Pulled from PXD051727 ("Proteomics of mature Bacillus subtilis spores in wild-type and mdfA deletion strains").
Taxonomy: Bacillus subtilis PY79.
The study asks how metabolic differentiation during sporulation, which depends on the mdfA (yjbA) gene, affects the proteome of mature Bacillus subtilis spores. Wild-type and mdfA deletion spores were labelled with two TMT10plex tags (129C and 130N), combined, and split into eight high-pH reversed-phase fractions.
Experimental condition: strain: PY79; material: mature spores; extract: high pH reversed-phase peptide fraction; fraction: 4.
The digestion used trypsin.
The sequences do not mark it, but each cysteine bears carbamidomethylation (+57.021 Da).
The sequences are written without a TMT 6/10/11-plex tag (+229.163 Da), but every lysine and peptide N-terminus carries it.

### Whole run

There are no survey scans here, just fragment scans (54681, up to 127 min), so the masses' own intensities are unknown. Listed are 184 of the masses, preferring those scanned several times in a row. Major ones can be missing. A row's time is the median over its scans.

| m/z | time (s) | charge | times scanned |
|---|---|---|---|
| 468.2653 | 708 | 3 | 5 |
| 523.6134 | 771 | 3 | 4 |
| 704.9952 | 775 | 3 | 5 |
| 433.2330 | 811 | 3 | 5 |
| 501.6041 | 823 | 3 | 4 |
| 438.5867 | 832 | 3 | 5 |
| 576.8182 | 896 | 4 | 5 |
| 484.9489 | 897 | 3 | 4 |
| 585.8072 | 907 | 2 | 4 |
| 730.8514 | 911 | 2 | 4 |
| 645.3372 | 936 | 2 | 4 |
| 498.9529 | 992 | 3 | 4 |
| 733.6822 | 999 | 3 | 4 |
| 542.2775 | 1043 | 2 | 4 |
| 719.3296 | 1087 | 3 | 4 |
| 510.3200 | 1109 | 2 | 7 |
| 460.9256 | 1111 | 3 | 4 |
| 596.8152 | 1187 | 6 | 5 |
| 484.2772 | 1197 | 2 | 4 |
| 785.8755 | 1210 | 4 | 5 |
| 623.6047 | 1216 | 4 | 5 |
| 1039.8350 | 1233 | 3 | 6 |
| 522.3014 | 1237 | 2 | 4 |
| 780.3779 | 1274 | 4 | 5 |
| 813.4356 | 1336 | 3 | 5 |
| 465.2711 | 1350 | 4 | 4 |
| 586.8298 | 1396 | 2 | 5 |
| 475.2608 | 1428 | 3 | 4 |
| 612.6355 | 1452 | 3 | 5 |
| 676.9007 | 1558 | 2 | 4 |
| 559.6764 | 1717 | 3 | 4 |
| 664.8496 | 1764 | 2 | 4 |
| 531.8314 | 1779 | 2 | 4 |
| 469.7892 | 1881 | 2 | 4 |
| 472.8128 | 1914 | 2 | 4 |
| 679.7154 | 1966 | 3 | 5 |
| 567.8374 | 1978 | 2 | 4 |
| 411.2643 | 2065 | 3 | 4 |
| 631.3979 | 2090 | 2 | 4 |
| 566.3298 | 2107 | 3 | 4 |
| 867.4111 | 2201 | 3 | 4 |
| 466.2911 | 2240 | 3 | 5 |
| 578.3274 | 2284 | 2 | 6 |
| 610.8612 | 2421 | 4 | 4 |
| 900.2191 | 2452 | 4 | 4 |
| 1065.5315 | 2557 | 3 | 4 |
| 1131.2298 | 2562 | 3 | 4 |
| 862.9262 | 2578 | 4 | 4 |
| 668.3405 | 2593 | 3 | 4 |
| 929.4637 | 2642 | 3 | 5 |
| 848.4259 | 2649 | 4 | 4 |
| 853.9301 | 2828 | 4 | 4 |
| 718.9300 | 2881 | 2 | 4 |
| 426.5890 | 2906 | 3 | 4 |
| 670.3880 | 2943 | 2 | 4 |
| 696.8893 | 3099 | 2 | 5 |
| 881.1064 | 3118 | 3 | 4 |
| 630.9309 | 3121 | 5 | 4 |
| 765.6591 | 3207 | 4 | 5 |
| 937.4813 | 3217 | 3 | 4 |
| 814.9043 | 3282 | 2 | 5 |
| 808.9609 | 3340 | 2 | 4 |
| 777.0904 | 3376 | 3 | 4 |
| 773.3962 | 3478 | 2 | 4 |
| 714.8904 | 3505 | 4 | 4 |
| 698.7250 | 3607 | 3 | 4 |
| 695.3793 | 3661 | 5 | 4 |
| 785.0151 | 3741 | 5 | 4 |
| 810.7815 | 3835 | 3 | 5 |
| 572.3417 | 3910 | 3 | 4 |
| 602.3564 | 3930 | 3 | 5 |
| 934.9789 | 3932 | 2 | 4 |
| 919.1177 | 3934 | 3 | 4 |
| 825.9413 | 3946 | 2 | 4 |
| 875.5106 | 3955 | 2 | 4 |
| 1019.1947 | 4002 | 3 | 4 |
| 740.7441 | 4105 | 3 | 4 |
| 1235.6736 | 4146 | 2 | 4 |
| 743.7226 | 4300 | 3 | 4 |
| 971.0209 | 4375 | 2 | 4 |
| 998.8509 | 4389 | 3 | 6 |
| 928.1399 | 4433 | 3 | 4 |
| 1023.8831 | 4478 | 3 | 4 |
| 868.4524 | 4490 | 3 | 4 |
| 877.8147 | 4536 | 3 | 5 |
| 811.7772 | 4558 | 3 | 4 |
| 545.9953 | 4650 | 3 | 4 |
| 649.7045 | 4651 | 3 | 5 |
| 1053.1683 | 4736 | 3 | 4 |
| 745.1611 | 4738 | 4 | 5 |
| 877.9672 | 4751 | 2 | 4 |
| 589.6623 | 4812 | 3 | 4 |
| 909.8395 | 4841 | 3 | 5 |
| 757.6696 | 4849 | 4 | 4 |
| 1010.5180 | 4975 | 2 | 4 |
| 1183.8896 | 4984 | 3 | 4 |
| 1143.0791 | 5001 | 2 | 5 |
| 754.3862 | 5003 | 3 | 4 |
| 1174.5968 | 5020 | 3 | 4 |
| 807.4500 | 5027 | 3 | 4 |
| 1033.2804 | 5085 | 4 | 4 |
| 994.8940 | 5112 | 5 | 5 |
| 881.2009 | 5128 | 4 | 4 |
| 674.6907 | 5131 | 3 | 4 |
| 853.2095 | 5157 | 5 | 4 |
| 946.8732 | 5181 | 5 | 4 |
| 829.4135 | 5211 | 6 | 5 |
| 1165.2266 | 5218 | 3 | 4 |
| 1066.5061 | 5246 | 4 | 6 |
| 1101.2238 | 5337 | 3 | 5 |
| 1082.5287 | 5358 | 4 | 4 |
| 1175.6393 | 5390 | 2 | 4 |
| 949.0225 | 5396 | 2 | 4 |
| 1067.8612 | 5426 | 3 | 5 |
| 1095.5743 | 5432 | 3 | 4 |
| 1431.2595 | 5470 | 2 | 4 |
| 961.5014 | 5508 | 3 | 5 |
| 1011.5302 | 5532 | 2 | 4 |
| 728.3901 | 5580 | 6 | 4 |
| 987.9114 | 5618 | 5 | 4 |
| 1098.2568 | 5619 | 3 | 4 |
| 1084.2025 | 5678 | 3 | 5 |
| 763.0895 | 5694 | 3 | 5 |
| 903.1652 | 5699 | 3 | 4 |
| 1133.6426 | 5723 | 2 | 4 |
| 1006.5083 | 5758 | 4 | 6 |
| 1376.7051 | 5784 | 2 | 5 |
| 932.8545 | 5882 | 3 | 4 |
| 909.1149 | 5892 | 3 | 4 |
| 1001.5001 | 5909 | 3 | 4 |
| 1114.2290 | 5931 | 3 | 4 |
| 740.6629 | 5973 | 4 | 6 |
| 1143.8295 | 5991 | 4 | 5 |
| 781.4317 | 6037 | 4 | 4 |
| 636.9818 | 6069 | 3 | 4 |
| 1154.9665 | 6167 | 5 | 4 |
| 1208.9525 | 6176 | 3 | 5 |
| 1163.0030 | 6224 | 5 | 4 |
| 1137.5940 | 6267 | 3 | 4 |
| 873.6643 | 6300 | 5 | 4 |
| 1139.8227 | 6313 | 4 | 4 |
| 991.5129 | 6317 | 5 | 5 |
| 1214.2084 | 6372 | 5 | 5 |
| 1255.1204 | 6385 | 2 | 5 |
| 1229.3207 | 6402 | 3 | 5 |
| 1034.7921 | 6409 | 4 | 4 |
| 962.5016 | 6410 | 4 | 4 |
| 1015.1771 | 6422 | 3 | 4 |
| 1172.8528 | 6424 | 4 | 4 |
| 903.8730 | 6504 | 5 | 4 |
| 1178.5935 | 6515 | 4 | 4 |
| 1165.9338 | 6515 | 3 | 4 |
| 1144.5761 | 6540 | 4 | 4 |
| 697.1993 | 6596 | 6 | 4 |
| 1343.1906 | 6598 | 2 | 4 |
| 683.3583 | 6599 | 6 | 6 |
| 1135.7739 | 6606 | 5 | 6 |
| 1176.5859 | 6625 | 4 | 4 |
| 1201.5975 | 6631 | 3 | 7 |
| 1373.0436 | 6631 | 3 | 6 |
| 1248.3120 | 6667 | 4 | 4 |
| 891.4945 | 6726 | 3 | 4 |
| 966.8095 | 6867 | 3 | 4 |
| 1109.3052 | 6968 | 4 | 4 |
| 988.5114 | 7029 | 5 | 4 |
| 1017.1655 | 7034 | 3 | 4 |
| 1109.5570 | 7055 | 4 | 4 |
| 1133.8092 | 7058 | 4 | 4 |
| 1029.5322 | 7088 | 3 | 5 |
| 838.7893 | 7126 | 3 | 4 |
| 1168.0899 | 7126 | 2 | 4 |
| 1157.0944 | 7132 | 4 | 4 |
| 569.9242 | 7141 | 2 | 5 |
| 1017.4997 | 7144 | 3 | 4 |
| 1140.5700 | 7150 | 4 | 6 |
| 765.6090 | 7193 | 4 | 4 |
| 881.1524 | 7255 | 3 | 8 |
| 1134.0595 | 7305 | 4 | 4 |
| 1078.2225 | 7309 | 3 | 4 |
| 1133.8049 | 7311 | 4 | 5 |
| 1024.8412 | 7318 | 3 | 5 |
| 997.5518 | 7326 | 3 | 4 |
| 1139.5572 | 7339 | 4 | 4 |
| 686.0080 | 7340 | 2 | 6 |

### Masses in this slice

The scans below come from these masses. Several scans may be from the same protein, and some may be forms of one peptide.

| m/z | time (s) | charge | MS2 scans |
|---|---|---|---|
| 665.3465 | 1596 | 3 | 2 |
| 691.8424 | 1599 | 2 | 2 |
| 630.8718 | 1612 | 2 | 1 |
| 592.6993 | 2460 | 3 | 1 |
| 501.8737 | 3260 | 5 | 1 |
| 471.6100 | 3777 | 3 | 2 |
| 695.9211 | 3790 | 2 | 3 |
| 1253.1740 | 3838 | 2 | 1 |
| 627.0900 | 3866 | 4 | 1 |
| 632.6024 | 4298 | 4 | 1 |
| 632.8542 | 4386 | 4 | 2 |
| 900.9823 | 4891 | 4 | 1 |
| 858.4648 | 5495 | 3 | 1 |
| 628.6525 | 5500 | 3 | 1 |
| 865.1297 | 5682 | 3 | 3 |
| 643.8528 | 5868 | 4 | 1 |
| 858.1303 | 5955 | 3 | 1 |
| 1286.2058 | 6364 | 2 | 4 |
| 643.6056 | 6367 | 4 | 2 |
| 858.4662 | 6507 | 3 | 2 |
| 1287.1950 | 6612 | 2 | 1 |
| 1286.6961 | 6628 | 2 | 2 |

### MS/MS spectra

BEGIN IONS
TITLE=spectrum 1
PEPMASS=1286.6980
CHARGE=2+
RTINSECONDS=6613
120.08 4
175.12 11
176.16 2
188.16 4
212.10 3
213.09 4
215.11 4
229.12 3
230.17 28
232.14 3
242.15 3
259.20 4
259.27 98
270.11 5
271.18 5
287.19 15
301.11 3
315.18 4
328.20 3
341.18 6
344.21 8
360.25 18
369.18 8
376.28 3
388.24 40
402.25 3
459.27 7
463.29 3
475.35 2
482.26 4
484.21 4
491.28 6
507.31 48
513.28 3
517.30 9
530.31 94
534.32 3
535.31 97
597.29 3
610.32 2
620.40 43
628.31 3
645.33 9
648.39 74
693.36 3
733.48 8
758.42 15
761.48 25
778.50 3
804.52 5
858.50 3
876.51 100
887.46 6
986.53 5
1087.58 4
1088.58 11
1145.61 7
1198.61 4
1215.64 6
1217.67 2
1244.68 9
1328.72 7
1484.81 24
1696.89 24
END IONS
Candidate sequences:
1) GTFIIDPDGVIQTVEIN(deam)AGGIGR, probability 0.99
Annotation: 120.08 -> imm F | 175.12 -> y1 | 213.09 -> int. DP | 215.11 -> y2-NH3 | 229.12 -> int. ID | 230.17 -> whole tag | 232.14 -> y2 | 242.15 -> int. IQ | 259.20 -> a1 | 270.11 -> int. PDG | 287.19 -> b1 | 301.11 -> int. N(deam)AGG | 328.20 -> y3-NH3 | 360.25 -> a2 | 369.18 -> int. PDGV | 388.24 -> b2 | 402.25 -> y4 | 459.27 -> y5 | 482.26 -> int. PDGVI | 507.31 -> a3 | 513.28 -> y6-NH3 | 517.30 -> b3-H2O | 530.31 -> y6 | 535.31 -> b3 | 610.32 -> int. PDGVIQ | 620.40 -> a4 | 628.31 -> y7-NH3 | 645.33 -> y7 | 648.39 -> b4 | 733.48 -> a5 | 758.42 -> y8 | 761.48 -> b5 | 858.50 -> b6-H2O | 876.51 -> b6 | 887.46 -> y9 | 986.53 -> y10 | 1087.58 -> y11 | 1088.58 -> b8 | 1145.61 -> b9 | 1198.61 -> y12-NH3 | 1215.64 -> y12 | 1244.68 -> b10 | 1328.72 -> y13 | 1484.81 -> y15 | 1696.89 -> y17

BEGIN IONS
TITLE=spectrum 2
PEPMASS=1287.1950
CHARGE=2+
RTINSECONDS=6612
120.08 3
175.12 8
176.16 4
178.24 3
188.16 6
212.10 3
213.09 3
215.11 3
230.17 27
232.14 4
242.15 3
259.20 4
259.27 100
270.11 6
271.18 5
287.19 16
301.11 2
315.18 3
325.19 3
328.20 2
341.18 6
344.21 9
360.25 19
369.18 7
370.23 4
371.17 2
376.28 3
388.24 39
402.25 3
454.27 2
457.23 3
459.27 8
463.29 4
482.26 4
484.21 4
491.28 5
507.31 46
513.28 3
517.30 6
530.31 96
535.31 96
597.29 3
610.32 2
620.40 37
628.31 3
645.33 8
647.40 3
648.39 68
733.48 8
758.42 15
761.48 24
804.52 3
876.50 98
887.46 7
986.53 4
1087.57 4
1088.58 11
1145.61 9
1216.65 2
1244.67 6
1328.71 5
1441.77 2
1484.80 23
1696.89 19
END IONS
Candidate sequences:
1) GTFIIDPDGVIQTVEIN(deam)AGGIGR selected as M+1, probability 0.90
Annotation: 120.08 -> imm F | 175.12 -> y1 | 213.09 -> int. DP | 215.11 -> y2-NH3 | 230.17 -> whole tag | 232.14 -> y2 | 242.15 -> int. IQ | 259.20 -> a1 | 270.11 -> int. PDG | 287.19 -> b1 | 301.11 -> int. N(deam)AGG | 328.20 -> y3-NH3 | 360.25 -> a2 | 369.18 -> int. PDGV | 370.23 -> b2-H2O | 388.24 -> b2 | 402.25 -> y4 | 457.23 -> int. VEIN(deam) | 459.27 -> y5 | 482.26 -> int. PDGVI | 507.31 -> a3 | 513.28 -> y6-NH3 | 517.30 -> b3-H2O | 530.31 -> y6 | 535.31 -> b3 | 610.32 -> int. PDGVIQ | 620.40 -> a4 | 628.31 -> y7-NH3 | 645.33 -> y7 | 648.39 -> b4 | 733.48 -> a5 | 758.42 -> y8 | 761.48 -> b5 | 876.50 -> b6 | 887.46 -> y9 | 986.53 -> y10 | 1087.57 -> y11 | 1088.58 -> b8 | 1145.61 -> b9 | 1244.67 -> b10 | 1328.71 -> y13 | 1484.80 -> y15 | 1696.89 -> y17

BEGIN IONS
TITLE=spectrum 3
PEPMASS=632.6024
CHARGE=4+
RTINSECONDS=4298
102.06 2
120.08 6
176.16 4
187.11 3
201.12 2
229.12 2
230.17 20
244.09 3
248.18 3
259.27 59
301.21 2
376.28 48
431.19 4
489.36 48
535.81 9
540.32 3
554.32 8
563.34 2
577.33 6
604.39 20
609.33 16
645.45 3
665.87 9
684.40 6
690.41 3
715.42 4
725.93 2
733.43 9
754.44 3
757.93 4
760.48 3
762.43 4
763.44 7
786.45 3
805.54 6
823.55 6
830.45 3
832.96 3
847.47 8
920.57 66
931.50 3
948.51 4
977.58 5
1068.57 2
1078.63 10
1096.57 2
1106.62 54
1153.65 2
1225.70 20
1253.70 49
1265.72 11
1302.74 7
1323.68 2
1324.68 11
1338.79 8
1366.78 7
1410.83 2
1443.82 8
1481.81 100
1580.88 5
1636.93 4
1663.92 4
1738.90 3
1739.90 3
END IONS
Candidate sequences:
1) AFKNGEFIDVTNEDLK, probability 0.90
Annotation: 102.06 -> imm E | 120.08 -> imm F | 230.17 -> whole tag | 301.21 -> b1 | 376.28 -> y1 | 489.36 -> y2 | 604.39 -> y3 | 715.42 -> y4-H2O | 733.43 -> y4 | 805.54 -> b3 | 830.45 -> y5-NH3 | 847.47 -> y5 | 931.50 -> y6-NH3 | 1663.92 -> b11-NH3

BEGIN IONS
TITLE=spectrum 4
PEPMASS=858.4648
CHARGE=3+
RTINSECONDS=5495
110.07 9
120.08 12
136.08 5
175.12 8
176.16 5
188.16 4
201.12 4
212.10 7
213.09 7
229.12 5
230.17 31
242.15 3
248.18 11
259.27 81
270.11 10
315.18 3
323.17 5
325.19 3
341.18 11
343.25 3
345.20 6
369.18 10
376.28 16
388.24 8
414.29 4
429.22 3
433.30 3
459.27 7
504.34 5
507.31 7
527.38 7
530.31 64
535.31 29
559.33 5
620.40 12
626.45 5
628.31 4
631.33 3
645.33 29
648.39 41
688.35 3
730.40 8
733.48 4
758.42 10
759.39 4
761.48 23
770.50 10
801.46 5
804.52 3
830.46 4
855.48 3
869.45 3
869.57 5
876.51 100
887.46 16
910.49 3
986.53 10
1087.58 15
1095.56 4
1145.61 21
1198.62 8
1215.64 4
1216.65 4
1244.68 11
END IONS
Candidate sequences:
1) GTFIIDPDGVIQTVEIN(deam)AGGIGR selected as M+1, probability 0.90
Annotation: 120.08 -> imm F | 175.12 -> y1 | 201.12 -> int. TV | 213.09 -> int. DP | 229.12 -> int. ID | 230.17 -> whole tag | 242.15 -> int. IQ | 270.11 -> int. PDG | 323.17 -> y7^2+ | 369.18 -> int. PDGV | 388.24 -> b2 | 459.27 -> y5 | 507.31 -> a3 | 530.31 -> y6 | 535.31 -> b3 | 620.40 -> a4 | 628.31 -> y7-NH3 | 645.33 -> y7 | 648.39 -> b4 | 733.48 -> a5 | 758.42 -> y8 | 761.48 -> b5 | 869.45 -> y9-H2O | 876.51 -> b6 | 887.46 -> y9 | 986.53 -> y10 | 1087.58 -> y11 | 1145.61 -> b9 | 1198.62 -> y12-NH3 | 1215.64 -> y12 | 1244.68 -> b10

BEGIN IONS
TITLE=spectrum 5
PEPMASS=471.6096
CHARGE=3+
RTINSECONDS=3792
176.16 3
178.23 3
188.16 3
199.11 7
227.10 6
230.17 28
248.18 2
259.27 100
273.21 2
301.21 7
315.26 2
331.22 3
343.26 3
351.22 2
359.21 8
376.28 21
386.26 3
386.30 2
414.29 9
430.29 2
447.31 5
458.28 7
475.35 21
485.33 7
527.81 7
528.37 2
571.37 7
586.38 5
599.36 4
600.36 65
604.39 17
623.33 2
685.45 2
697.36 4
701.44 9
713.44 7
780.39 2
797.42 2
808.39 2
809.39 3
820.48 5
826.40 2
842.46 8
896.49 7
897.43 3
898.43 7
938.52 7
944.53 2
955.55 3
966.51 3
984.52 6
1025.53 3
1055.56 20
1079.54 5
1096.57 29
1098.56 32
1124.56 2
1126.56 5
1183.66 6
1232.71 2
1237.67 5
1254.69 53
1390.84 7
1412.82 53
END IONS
Candidate sequences:
1) EVLPFEAK, carrying a sodium ion in place of a proton (+21.982 Da) at an undetermined site, probability 0.40
Annotation: 230.17 -> whole tag | 331.22 -> a1 | 359.21 -> b1 | 376.28 -> y1 | 430.29 -> a2 | 447.31 -> y2 | 458.28 -> b2 | 527.81 -> y7^2+ | 571.37 -> b3 | 842.46 -> y5 | 938.52 -> y6-NH3 | 955.55 -> y6 | 966.51 -> b6 | 1412.82 -> prec

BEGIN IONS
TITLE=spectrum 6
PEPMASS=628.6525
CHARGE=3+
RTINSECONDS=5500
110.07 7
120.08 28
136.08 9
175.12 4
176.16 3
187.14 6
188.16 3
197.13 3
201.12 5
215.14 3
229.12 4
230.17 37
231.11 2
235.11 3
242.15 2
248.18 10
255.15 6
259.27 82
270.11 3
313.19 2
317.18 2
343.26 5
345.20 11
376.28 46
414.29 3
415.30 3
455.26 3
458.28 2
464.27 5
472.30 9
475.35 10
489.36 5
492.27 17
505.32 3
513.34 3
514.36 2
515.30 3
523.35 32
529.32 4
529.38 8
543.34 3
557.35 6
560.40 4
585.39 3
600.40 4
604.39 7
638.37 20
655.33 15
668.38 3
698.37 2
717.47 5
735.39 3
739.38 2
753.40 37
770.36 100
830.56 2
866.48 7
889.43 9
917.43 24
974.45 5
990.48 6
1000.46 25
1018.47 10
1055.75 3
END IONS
Candidate sequences:
1) DFYDFTIDDFK, probability 0.99
Annotation: 120.08 -> imm F | 136.08 -> imm Y | 187.14 -> int. TI-CO | 197.13 -> int. TI-H2O | 201.12 -> int. ID-CO | 215.14 -> int. TI | 229.12 -> int. ID | 230.17 -> whole tag | 345.20 -> b1 | 376.28 -> y1 | 464.27 -> a2 | 492.27 -> b2 | 523.35 -> y2 | 638.37 -> y3 | 655.33 -> b3 | 735.39 -> y4-H2O | 753.40 -> y4 | 770.36 -> b4 | 866.48 -> y5 | 889.43 -> a5 | 917.43 -> b5 | 990.48 -> a6 | 1000.46 -> b6-H2O | 1018.47 -> b6

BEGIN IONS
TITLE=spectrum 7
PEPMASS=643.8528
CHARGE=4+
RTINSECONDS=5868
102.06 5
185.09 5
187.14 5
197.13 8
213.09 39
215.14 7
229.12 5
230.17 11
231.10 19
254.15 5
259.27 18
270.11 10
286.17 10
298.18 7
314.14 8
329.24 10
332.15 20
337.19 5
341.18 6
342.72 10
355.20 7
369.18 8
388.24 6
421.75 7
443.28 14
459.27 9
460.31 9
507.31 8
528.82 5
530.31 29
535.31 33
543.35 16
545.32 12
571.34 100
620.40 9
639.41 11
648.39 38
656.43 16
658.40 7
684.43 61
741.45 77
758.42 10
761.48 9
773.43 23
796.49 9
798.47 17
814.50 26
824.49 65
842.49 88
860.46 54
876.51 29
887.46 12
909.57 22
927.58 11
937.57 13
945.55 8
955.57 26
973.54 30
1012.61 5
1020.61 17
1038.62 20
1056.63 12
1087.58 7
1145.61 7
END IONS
Same neutral mass as scan 1, at another charge, but 12 min earlier. The peaks in common include scan 1's b5, b6, b9, y5, y6, y8, y9 and y11.
Candidate sequences:
1) GTFIIDPDGVIQTVEIN(deam)AGGIGR, probability 0.98
Annotation: 102.06 -> imm E | 230.17 -> whole tag | 388.24 -> b2 | 459.27 -> y5 | 507.31 -> a3 | 530.31 -> y6 | 535.31 -> b3 | 620.40 -> a4 | 648.39 -> b4 | 758.42 -> y8 | 761.48 -> b5 | 876.51 -> b6 | 887.46 -> y9 | 1087.58 -> y11 | 1145.61 -> b9

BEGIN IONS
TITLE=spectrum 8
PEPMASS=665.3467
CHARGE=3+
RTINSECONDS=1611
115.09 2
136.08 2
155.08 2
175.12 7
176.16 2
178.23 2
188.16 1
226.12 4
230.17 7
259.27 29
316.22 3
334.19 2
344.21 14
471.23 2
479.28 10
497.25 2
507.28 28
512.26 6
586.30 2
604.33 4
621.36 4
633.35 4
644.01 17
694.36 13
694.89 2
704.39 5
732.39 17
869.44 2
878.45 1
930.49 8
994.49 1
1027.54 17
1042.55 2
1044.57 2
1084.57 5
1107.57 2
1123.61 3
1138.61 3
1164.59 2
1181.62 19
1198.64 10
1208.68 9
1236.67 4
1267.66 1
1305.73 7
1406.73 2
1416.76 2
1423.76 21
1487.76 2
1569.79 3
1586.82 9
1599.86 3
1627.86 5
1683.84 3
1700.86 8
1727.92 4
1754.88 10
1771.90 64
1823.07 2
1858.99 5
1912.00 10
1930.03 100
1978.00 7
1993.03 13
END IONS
Candidate sequences:
1) NYPQPGPPRPM(ox)PNQR, probability 0.90
Annotation: 136.08 -> imm Y | 175.12 -> y1 | 230.17 -> whole tag | 316.22 -> a1 | 344.21 -> b1 | 479.28 -> a2 | 497.25 -> y4-NH3 | 507.28 -> b2 | 604.33 -> b3 | 644.01 -> prec-CH4SO^3+ | 694.36 -> y6-CH4SO | 704.39 -> a4 | 732.39 -> b4 | 869.44 -> b6-NH3 | 994.49 -> y8-NH3 | 1044.57 -> y9-CH4SO | 1198.64 -> y11-CH4SO | 1208.68 -> a9 | 1236.67 -> b9 | 1416.76 -> b11-CH4SO | 1423.76 -> y13-CH4SO | 1487.76 -> y13 | 1586.82 -> y14-CH4SO | 1627.86 -> b13-CH4SO

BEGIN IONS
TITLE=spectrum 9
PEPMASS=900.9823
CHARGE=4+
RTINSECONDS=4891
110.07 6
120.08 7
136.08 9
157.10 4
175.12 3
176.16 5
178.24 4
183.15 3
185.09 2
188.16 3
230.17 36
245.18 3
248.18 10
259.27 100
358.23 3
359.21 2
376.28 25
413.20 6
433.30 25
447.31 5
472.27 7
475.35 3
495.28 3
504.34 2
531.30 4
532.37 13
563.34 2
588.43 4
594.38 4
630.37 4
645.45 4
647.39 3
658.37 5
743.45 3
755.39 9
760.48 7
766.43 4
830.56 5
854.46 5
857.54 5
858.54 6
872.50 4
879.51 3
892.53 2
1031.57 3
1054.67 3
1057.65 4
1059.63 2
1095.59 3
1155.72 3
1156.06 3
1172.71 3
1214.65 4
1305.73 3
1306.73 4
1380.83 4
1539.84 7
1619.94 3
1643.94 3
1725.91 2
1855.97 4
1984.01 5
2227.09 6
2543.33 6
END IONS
Candidate sequences:
1) QNPGEVCPAKWEEGGETLTPSLDLVGK selected as M+2, probability 0.99
Annotation: 230.17 -> whole tag | 358.23 -> b1 | 376.28 -> y1 | 413.20 -> int. PSLD | 433.30 -> y2 | 472.27 -> b2 | 532.37 -> y3 | 645.45 -> y4 | 743.45 -> y5-NH3 | 755.39 -> b5 | 760.48 -> y5 | 854.46 -> b6 | 1057.65 -> y8 | 1156.06 -> b17-NH3^2+ | 1539.84 -> b10 | 1725.91 -> b11 | 1984.01 -> b13 | 2227.09 -> b16

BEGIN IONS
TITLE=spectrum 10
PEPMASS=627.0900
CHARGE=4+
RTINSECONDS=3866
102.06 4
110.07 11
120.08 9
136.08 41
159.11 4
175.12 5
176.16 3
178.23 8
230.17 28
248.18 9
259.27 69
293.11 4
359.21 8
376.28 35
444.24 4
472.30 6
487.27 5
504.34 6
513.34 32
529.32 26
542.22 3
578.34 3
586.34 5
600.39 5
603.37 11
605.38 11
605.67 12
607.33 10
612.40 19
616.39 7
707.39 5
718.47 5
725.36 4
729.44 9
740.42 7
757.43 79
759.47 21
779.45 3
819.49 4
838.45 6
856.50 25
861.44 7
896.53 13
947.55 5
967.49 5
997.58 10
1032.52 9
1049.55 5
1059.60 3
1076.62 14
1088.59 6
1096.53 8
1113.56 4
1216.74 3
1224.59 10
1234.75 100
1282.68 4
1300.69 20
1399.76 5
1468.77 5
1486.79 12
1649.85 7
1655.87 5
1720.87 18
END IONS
Candidate sequences:
1) ELGVEVYSVSTDTHFVHK, probability 0.99
Annotation: 102.06 -> imm E | 110.07 -> imm H | 120.08 -> imm F | 136.08 -> imm Y | 230.17 -> whole tag | 359.21 -> b1 | 376.28 -> y1 | 472.30 -> b2 | 513.34 -> y2 | 529.32 -> b3 | 607.33 -> y8^2+ | 612.40 -> y3 | 729.44 -> a5 | 757.43 -> b5 | 759.47 -> y4 | 856.50 -> b6 | 896.53 -> y5 | 997.58 -> y6 | 1088.59 -> b8-H2O | 1282.68 -> y9-H2O | 1300.69 -> y9 | 1399.76 -> y10 | 1468.77 -> y11-H2O | 1486.79 -> y11 | 1649.85 -> y12

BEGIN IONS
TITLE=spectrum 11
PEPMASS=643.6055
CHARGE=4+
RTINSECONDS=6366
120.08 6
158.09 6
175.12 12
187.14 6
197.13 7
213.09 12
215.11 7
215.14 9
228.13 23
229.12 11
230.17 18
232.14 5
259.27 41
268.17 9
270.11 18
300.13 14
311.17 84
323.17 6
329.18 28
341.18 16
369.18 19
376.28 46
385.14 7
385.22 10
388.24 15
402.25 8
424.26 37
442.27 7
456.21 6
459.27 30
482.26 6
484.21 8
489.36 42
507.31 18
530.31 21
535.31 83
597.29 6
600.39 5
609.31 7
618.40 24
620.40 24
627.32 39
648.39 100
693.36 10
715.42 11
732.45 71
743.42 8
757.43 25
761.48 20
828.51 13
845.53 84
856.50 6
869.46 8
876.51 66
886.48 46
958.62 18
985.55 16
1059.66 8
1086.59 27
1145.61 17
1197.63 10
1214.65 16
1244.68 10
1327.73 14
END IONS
Compared with scan 1, the neutral mass is about 0.99 Da lighter. Shared peaks include scan 1's b6, b9, b10, y1, y2, y4, y5 and y6. Moved by the same mass: scan 1's y8 to 757.43, y9 to 886.48, y10 to 985.55, y11 to 1086.59, y12 to 1214.65.
Candidate sequences:
1) GTFIIDPDGVIQTVEINAGGIGR, probability 0.99
Annotation: 120.08 -> imm F | 158.09 -> y1-NH3 | 175.12 -> y1 | 213.09 -> int. DP | 215.11 -> y2-NH3 | 228.13 -> int. IN | 229.12 -> int. ID | 230.17 -> whole tag | 232.14 -> y2 | 270.11 -> int. PDG | 300.13 -> int. NAGG | 311.17 -> int. QTV-H2O | 329.18 -> int. QTV | 369.18 -> int. PDGV | 385.14 -> int. DPDG | 385.22 -> y4-NH3 | 388.24 -> b2 | 402.25 -> y4 | 442.27 -> int. VIQT | 459.27 -> y5 | 482.26 -> int. PDGVI | 507.31 -> a3 | 530.31 -> y6 | 535.31 -> b3 | 620.40 -> a4 | 627.32 -> y7-NH3 | 648.39 -> b4 | 757.43 -> y8 | 761.48 -> b5 | 869.46 -> y9-NH3 | 876.51 -> b6 | 886.48 -> y9 | 985.55 -> y10 | 1086.59 -> y11 | 1145.61 -> b9 | 1197.63 -> y12-NH3 | 1214.65 -> y12 | 1244.68 -> b10 | 1327.73 -> y13

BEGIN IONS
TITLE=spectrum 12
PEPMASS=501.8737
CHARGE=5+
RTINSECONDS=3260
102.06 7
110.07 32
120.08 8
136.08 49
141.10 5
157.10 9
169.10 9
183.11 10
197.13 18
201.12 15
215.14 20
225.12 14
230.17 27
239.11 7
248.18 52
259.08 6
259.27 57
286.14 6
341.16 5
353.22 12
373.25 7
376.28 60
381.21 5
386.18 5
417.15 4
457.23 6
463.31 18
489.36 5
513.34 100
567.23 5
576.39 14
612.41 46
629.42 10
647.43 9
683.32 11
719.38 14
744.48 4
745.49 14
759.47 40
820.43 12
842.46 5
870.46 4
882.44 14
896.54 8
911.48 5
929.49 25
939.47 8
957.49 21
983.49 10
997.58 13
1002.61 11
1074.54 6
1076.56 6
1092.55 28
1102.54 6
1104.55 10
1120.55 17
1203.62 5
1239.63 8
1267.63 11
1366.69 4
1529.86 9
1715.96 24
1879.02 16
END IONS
Same neutral mass as scan 10, in a different charge state, but 10 min earlier. Recurring here: scan 10's y1, y2, y3, y4, y5 and y6.
Candidate sequences:
1) ELGVEVYSVSTDTHFVHK, probability 0.90
Annotation: 102.06 -> imm E | 110.07 -> imm H | 120.08 -> imm F | 136.08 -> imm Y | 230.17 -> whole tag | 286.14 -> int. GVE | 376.28 -> y1 | 386.18 -> int. THF | 513.34 -> y2 | 612.41 -> y3 | 759.47 -> y4 | 896.54 -> y5 | 997.58 -> y6

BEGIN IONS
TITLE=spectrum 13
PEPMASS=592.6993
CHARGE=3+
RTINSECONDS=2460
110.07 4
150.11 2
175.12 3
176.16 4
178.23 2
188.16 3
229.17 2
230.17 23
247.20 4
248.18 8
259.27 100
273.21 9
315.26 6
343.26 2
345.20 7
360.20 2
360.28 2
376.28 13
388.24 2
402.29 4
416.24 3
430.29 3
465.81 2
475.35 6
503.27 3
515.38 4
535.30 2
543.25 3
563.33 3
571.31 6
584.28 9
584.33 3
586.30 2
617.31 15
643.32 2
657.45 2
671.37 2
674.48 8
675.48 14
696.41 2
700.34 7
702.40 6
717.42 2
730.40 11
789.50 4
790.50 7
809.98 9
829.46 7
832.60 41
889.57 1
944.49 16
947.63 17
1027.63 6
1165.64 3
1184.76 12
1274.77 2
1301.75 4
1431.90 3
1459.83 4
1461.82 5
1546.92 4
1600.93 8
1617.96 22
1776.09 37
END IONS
Candidate sequences:
1) DASNLVN(deam)KVK, probability 0.99
Annotation: 230.17 -> whole tag | 345.20 -> b1 | 376.28 -> y1 | 388.24 -> a2 | 416.24 -> b2 | 465.81 -> y4-NH3^2+ | 475.35 -> y2 | 503.27 -> b3 | 617.31 -> b4 | 702.40 -> a5 | 730.40 -> b5 | 829.46 -> b6 | 832.60 -> y3 | 944.49 -> b7 | 947.63 -> y4 | 1301.75 -> b8 | 1431.90 -> y9 | 1776.09 -> prec

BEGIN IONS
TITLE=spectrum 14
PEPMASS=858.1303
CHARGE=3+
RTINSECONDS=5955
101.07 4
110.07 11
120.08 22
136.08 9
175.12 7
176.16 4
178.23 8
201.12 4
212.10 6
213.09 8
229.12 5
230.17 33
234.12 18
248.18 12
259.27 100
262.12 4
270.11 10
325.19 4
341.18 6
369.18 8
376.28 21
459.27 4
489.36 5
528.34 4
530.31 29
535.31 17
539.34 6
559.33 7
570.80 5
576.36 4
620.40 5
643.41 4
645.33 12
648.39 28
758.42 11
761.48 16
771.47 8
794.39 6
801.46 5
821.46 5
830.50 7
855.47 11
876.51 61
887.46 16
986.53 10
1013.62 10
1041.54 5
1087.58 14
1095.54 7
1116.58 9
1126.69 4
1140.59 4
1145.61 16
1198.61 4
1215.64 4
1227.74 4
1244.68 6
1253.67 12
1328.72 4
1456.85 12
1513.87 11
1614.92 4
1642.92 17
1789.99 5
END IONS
Same neutral mass as scan 1, at another charge, but 11 min earlier. Recurring here: scan 1's y6, y7, y8, y9, y10, y11, y12 and y13.
Candidate sequences:
1) GTFIIDPDGVIQTVEIN(deam)AGGIGR, probability 0.99
Annotation: 101.07 -> imm Q | 120.08 -> imm F | 175.12 -> y1 | 230.17 -> whole tag | 270.11 -> int. PDG | 369.18 -> int. PDGV | 459.27 -> y5 | 530.31 -> y6 | 535.31 -> b3 | 620.40 -> a4 | 645.33 -> y7 | 648.39 -> b4 | 758.42 -> y8 | 761.48 -> b5 | 876.51 -> b6 | 887.46 -> y9 | 986.53 -> y10 | 1087.58 -> y11 | 1145.61 -> b9 | 1198.61 -> y12-NH3 | 1215.64 -> y12 | 1244.68 -> b10 | 1328.72 -> y13

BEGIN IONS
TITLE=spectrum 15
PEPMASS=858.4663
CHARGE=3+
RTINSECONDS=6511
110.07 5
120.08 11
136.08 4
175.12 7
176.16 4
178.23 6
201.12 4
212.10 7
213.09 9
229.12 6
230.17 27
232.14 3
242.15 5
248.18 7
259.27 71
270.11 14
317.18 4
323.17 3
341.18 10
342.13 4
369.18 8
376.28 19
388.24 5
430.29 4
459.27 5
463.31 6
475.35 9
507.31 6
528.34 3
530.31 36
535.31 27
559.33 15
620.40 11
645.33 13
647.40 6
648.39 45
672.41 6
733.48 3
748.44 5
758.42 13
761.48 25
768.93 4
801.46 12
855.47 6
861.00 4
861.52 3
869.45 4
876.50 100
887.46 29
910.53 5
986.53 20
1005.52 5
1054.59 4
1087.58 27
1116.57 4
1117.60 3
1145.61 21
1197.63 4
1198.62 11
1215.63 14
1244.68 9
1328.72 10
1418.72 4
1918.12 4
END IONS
Candidate sequences:
1) GTFIIDPDGVIQTVEIN(deam)AGGIGR selected as M+1, probability 0.90
Annotation: 120.08 -> imm F | 175.12 -> y1 | 201.12 -> int. TV | 213.09 -> int. DP | 229.12 -> int. ID | 230.17 -> whole tag | 232.14 -> y2 | 242.15 -> int. IQ | 270.11 -> int. PDG | 323.17 -> y7^2+ | 369.18 -> int. PDGV | 388.24 -> b2 | 459.27 -> y5 | 507.31 -> a3 | 530.31 -> y6 | 535.31 -> b3 | 620.40 -> a4 | 645.33 -> y7 | 648.39 -> b4 | 733.48 -> a5 | 758.42 -> y8 | 761.48 -> b5 | 869.45 -> y9-H2O | 876.50 -> b6 | 887.46 -> y9 | 986.53 -> y10 | 1087.58 -> y11 | 1145.61 -> b9 | 1197.63 -> y12-H2O | 1198.62 -> y12-NH3 | 1215.63 -> y12 | 1244.68 -> b10 | 1328.72 -> y13

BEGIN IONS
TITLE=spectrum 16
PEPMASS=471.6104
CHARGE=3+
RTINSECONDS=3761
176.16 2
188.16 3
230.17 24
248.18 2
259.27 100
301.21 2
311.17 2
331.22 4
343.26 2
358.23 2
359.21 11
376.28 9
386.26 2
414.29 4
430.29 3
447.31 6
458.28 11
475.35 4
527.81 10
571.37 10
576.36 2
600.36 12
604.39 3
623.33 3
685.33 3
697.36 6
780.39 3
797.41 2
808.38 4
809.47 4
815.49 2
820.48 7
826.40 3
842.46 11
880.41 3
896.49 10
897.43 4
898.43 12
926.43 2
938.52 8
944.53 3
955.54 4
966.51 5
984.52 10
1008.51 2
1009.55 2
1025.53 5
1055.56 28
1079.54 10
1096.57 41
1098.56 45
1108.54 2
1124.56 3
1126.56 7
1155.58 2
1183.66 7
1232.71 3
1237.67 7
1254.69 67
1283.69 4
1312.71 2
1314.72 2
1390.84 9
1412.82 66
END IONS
Candidate sequences:
1) EVLPFEAK with a sodium ion in place of a proton (+21.982 Da) (unlocalised), probability 0.40
Annotation: 230.17 -> whole tag | 331.22 -> a1 | 359.21 -> b1 | 376.28 -> y1 | 430.29 -> a2 | 447.31 -> y2 | 458.28 -> b2 | 527.81 -> y7^2+ | 571.37 -> b3 | 815.49 -> b5 | 842.46 -> y5 | 938.52 -> y6-NH3 | 955.54 -> y6 | 966.51 -> b6 | 1412.82 -> prec

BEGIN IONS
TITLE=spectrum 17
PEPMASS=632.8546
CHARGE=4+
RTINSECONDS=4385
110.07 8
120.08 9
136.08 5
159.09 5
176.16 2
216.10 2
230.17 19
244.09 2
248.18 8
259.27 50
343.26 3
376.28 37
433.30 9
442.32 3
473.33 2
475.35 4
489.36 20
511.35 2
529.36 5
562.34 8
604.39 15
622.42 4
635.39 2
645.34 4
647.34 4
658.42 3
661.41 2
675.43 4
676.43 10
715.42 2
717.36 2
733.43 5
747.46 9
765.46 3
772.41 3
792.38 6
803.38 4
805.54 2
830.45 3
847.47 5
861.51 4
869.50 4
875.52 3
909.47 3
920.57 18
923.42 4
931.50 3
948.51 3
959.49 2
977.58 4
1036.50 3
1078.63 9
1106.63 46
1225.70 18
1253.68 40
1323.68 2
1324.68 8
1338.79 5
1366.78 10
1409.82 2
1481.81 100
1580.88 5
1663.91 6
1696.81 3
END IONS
Against scan 3, this peptide measures about 1.01 Da heavier. Shared peaks include that scan's b3, y1, y2, y3, y4 and y5.
Candidate sequences:
1) AFKN(deam)GEFIDVTNEDLK, probability 0.98
Annotation: 120.08 -> imm F | 216.10 -> int. TN | 230.17 -> whole tag | 244.09 -> int. NE | 376.28 -> y1 | 489.36 -> y2 | 604.39 -> y3 | 715.42 -> y4-H2O | 733.43 -> y4 | 805.54 -> b3 | 830.45 -> y5-NH3 | 847.47 -> y5 | 920.57 -> b4 | 931.50 -> y6-NH3 | 977.58 -> b5 | 1078.63 -> a6 | 1106.63 -> b6 | 1338.79 -> a8 | 1366.78 -> b8 | 1481.81 -> b9 | 1580.88 -> b10 | 1663.91 -> b11-H2O

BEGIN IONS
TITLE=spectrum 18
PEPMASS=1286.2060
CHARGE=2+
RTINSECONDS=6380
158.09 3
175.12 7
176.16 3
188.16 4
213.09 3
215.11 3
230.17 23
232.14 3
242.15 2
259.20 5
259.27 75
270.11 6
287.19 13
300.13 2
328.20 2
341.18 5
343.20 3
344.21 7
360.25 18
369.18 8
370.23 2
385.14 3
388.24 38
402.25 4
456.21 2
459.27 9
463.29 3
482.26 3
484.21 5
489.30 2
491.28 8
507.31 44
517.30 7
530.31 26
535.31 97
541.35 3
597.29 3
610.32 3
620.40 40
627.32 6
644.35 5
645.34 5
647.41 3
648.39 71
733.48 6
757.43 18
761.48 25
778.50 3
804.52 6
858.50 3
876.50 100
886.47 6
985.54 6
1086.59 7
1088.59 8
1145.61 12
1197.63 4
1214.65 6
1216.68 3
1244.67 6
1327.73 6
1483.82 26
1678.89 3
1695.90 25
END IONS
The same neutral mass as scan 11, at another charge and at about the same time. Recurring here: that scan's y5, y6, y8, y9, y10, y11, y12 and y13.
Candidate sequences:
1) GTFIIDPDGVIQTVEINAGGIGR, probability 0.99
Annotation: 158.09 -> y1-NH3 | 175.12 -> y1 | 213.09 -> int. DP | 215.11 -> y2-NH3 | 230.17 -> whole tag | 232.14 -> y2 | 242.15 -> int. IQ | 259.20 -> a1 | 270.11 -> int. PDG | 287.19 -> b1 | 300.13 -> int. NAGG | 328.20 -> y3-NH3 | 343.20 -> int. IQT | 360.25 -> a2 | 369.18 -> int. PDGV | 370.23 -> b2-H2O | 385.14 -> int. DPDG | 388.24 -> b2 | 402.25 -> y4 | 459.27 -> y5 | 482.26 -> int. PDGVI | 507.31 -> a3 | 517.30 -> b3-H2O | 530.31 -> y6 | 535.31 -> b3 | 610.32 -> int. PDGVIQ | 620.40 -> a4 | 627.32 -> y7-NH3 | 644.35 -> y7 | 648.39 -> b4 | 733.48 -> a5 | 757.43 -> y8 | 761.48 -> b5 | 858.50 -> b6-H2O | 876.50 -> b6 | 886.47 -> y9 | 985.54 -> y10 | 1086.59 -> y11 | 1088.59 -> b8 | 1145.61 -> b9 | 1197.63 -> y12-NH3 | 1214.65 -> y12 | 1216.68 -> a10 | 1244.67 -> b10 | 1327.73 -> y13 | 1483.82 -> y15 | 1678.89 -> y17-NH3 | 1695.90 -> y17

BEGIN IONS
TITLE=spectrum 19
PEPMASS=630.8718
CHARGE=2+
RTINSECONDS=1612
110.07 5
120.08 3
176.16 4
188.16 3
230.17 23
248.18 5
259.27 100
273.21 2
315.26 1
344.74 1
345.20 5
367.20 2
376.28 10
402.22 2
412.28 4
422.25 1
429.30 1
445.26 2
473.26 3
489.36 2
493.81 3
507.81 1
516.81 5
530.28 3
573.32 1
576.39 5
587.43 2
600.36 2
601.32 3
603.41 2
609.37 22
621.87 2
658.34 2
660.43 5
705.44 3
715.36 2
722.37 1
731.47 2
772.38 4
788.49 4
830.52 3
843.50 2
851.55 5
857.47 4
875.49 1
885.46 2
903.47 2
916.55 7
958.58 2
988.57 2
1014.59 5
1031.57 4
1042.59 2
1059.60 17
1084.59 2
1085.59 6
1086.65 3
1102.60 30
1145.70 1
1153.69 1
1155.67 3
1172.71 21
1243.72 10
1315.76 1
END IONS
Candidate sequences:
1) N(deam)GAGAGGGLK, probability 0.99
Annotation: 230.17 -> whole tag | 345.20 -> b1 | 376.28 -> y1 | 402.22 -> b2 | 445.26 -> a3 | 473.26 -> b3 | 489.36 -> y2 | 530.28 -> b4 | 573.32 -> a5 | 601.32 -> b5 | 603.41 -> y4 | 621.87 -> prec-H2O^2+ | 658.34 -> b6 | 660.43 -> y5 | 715.36 -> b7 | 731.47 -> y6 | 772.38 -> b8 | 788.49 -> y7 | 857.47 -> a9 | 885.46 -> b9 | 916.55 -> y9

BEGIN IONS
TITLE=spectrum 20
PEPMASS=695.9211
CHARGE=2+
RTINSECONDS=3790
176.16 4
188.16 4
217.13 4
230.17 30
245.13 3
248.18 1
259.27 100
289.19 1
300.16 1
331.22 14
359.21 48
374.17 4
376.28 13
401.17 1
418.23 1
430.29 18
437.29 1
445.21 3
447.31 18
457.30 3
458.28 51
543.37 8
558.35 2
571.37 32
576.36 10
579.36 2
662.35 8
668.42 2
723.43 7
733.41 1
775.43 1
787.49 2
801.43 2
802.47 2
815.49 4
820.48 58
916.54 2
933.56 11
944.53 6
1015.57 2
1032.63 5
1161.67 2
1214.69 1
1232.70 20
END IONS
Candidate sequences:
1) EVLPFEAK, probability 0.99
Annotation: 217.13 -> int. PF-CO | 230.17 -> whole tag | 245.13 -> int. PF | 331.22 -> a1 | 359.21 -> b1 | 374.17 -> int. PFE | 376.28 -> y1 | 430.29 -> a2 | 445.21 -> int. PFEA | 447.31 -> y2 | 458.28 -> b2 | 543.37 -> a3 | 558.35 -> y3-H2O | 571.37 -> b3 | 576.36 -> y3 | 668.42 -> b4 | 723.43 -> y4 | 787.49 -> a5 | 802.47 -> y5-H2O | 815.49 -> b5 | 820.48 -> y5 | 916.54 -> y6-NH3 | 933.56 -> y6 | 944.53 -> b6 | 1015.57 -> b7 | 1032.63 -> y7

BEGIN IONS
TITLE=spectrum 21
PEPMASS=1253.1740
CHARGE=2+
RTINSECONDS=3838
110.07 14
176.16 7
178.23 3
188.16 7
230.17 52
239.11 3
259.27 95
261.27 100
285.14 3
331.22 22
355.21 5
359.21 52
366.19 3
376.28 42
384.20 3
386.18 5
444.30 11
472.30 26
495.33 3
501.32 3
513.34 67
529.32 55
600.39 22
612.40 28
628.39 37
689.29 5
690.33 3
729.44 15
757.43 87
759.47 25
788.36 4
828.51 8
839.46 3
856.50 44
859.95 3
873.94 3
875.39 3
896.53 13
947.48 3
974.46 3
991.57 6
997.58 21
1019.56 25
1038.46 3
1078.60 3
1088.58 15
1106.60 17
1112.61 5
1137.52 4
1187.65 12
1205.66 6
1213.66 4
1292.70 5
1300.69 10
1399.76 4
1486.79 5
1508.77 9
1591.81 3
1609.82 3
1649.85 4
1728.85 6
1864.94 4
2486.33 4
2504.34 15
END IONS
The same neutral mass as scan 12, in a different charge state, but 10 min later. The peaks in common include that scan's y1, y2, y3, y4, y5 and y6.
Candidate sequences:
1) ELGVEVYSVSTDTHFVHK, probability 0.99
Annotation: 110.07 -> imm H | 230.17 -> whole tag | 239.11 -> int. TH | 285.14 -> int. HF | 331.22 -> a1 | 359.21 -> b1 | 376.28 -> y1 | 384.20 -> int. HFV | 386.18 -> int. THF | 444.30 -> a2 | 472.30 -> b2 | 495.33 -> y2-H2O | 501.32 -> a3 | 513.34 -> y2 | 529.32 -> b3 | 600.39 -> a4 | 612.40 -> y3 | 628.39 -> b4 | 729.44 -> a5 | 757.43 -> b5 | 759.47 -> y4 | 828.51 -> a6 | 856.50 -> b6 | 873.94 -> b14^2+ | 896.53 -> y5 | 947.48 -> b15^2+ | 991.57 -> a7 | 997.58 -> y6 | 1019.56 -> b7 | 1078.60 -> a8 | 1088.58 -> b8-H2O | 1106.60 -> b8 | 1112.61 -> y7 | 1187.65 -> b9-H2O | 1205.66 -> b9 | 1213.66 -> y8 | 1292.70 -> b10 | 1300.69 -> y9 | 1399.76 -> y10 | 1486.79 -> y11 | 1508.77 -> b12 | 1591.81 -> b13-H2O | 1609.82 -> b13 | 1649.85 -> y12

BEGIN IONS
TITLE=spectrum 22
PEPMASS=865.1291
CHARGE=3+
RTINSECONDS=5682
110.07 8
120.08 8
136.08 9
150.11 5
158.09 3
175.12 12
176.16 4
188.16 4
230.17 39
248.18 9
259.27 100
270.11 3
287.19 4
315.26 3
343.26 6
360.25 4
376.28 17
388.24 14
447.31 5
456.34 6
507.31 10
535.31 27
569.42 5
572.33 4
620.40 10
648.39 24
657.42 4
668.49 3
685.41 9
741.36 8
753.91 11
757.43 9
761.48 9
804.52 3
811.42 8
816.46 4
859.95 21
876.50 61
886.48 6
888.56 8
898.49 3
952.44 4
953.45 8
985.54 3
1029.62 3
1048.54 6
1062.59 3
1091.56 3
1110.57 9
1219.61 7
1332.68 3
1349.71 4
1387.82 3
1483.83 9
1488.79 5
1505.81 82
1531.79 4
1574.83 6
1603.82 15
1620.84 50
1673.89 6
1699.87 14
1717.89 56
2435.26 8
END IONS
Against scan 18, this peptide measures about 21.97 Da heavier. Recurring here: that scan's b3, b4, b5, b6, y1, y8, y9 and y15. Shifted by that mass: that scan's b8 to 1110.57, y17 to 1717.89.
Candidate sequences:
1) GTFIIDPDGVIQTVEINAGGIGR + a sodium ion in place of a proton (+21.982 Da) (site open), probability 0.90
Annotation: 120.08 -> imm F | 158.09 -> y1-NH3 | 175.12 -> y1 | 230.17 -> whole tag | 287.19 -> b1 | 360.25 -> a2 | 388.24 -> b2 | 507.31 -> a3 | 535.31 -> b3 | 620.40 -> a4 | 648.39 -> b4 | 757.43 -> y8 | 761.48 -> b5 | 876.50 -> b6 | 886.48 -> y9 | 1110.57 -> b8 | 1483.83 -> y15 | 1603.82 -> y16-NH3 | 1620.84 -> y16 | 1699.87 -> y17-H2O | 1717.89 -> y17

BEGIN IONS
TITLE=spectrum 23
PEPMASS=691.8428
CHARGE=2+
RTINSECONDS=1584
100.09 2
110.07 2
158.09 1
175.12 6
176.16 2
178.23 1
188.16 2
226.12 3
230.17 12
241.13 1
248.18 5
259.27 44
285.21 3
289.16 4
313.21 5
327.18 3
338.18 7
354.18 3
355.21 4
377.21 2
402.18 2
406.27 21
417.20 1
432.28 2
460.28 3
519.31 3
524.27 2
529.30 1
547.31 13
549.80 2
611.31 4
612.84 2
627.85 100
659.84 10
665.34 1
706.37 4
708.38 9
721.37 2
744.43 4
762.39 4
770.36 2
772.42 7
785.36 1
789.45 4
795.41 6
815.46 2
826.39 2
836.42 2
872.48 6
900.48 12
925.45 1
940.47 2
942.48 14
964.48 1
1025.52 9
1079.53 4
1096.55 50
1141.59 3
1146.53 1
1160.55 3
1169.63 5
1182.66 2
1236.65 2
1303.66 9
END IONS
Candidate sequences:
1) M(ox)FSPQQPM(ox)R, probability 0.90
Annotation: 158.09 -> y1-NH3 | 175.12 -> y1 | 230.17 -> whole tag | 355.21 -> y3-CH4SO | 377.21 -> b1 | 402.18 -> y3-NH3 | 460.28 -> b2-CH4SO | 524.27 -> b2 | 547.31 -> b3-CH4SO | 611.31 -> b3 | 659.84 -> prec-CH4SO^2+ | 708.38 -> y6-CH4SO | 772.42 -> b5-CH4SO | 795.41 -> y7-CH4SO | 836.42 -> b5 | 900.48 -> b6-CH4SO | 942.48 -> y8-CH4SO | 964.48 -> b6

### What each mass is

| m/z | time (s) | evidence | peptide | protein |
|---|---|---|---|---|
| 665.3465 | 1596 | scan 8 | NYPQPGPPRPM(ox)PNQR | yqfQ |
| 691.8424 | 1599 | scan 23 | M(ox)FSPQQPM(ox)R | yqfQ |
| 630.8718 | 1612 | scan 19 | N(deam)GAGAGGGLK | yqfQ |
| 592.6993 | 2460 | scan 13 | DASNLVN(deam)KVK | ahpC |
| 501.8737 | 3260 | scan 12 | ELGVEVYSVSTDTHFVHK | ahpC |
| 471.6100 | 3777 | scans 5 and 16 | EVLPFEAK with a sodium ion in place of a proton (+21.982 Da) (unlocalised) (only a guess) | ahpC, if the peptide is right |
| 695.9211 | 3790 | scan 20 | EVLPFEAK | ahpC |
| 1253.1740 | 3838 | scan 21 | ELGVEVYSVSTDTHFVHK | ahpC |
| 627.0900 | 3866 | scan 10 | ELGVEVYSVSTDTHFVHK | ahpC |
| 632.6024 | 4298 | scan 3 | AFKNGEFIDVTNEDLK | ahpC |
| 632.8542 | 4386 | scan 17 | AFKN(deam)GEFIDVTNEDLK | ahpC |
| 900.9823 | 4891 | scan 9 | QNPGEVCPAKWEEGGETLTPSLDLVGK selected as M+2 | ahpC |
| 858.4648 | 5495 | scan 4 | GTFIIDPDGVIQTVEIN(deam)AGGIGR selected as M+1 | ahpC |
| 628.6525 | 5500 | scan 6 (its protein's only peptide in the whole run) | DFYDFTIDDFK | thyA1 (rests on one peptide) |
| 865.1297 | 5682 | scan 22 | GTFIIDPDGVIQTVEINAGGIGR + a sodium ion in place of a proton (+21.982 Da) (site open) | ahpC |
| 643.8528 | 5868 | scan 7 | GTFIIDPDGVIQTVEIN(deam)AGGIGR | ahpC |
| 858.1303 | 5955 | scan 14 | GTFIIDPDGVIQTVEIN(deam)AGGIGR | ahpC |
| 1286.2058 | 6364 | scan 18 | GTFIIDPDGVIQTVEINAGGIGR | ahpC |
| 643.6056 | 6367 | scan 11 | GTFIIDPDGVIQTVEINAGGIGR | ahpC |
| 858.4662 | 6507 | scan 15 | GTFIIDPDGVIQTVEIN(deam)AGGIGR selected as M+1 | ahpC |
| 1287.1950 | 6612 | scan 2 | GTFIIDPDGVIQTVEIN(deam)AGGIGR selected as M+1 | ahpC |
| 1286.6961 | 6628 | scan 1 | GTFIIDPDGVIQTVEIN(deam)AGGIGR | ahpC |

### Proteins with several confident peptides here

- Scans 1, 2, 3, 4, 7, 9, 10, 11, 12, 13, 14, 15, 17, 18, 20, 21 and 22: 6 peptides of Alkyl hydroperoxide reductase C (ahpC, P80239). These scans cover residues 7-30, 63-80, 121-153 and 160-186 of its 187 residues. Scans 5 and 16 may belong here too.
- Scans 8, 19 and 23: 3 peptides of Uncharacterized protein YqfQ (yqfQ, P54474). These scans cover residues 1-24 and 61-70 of its 247 residues.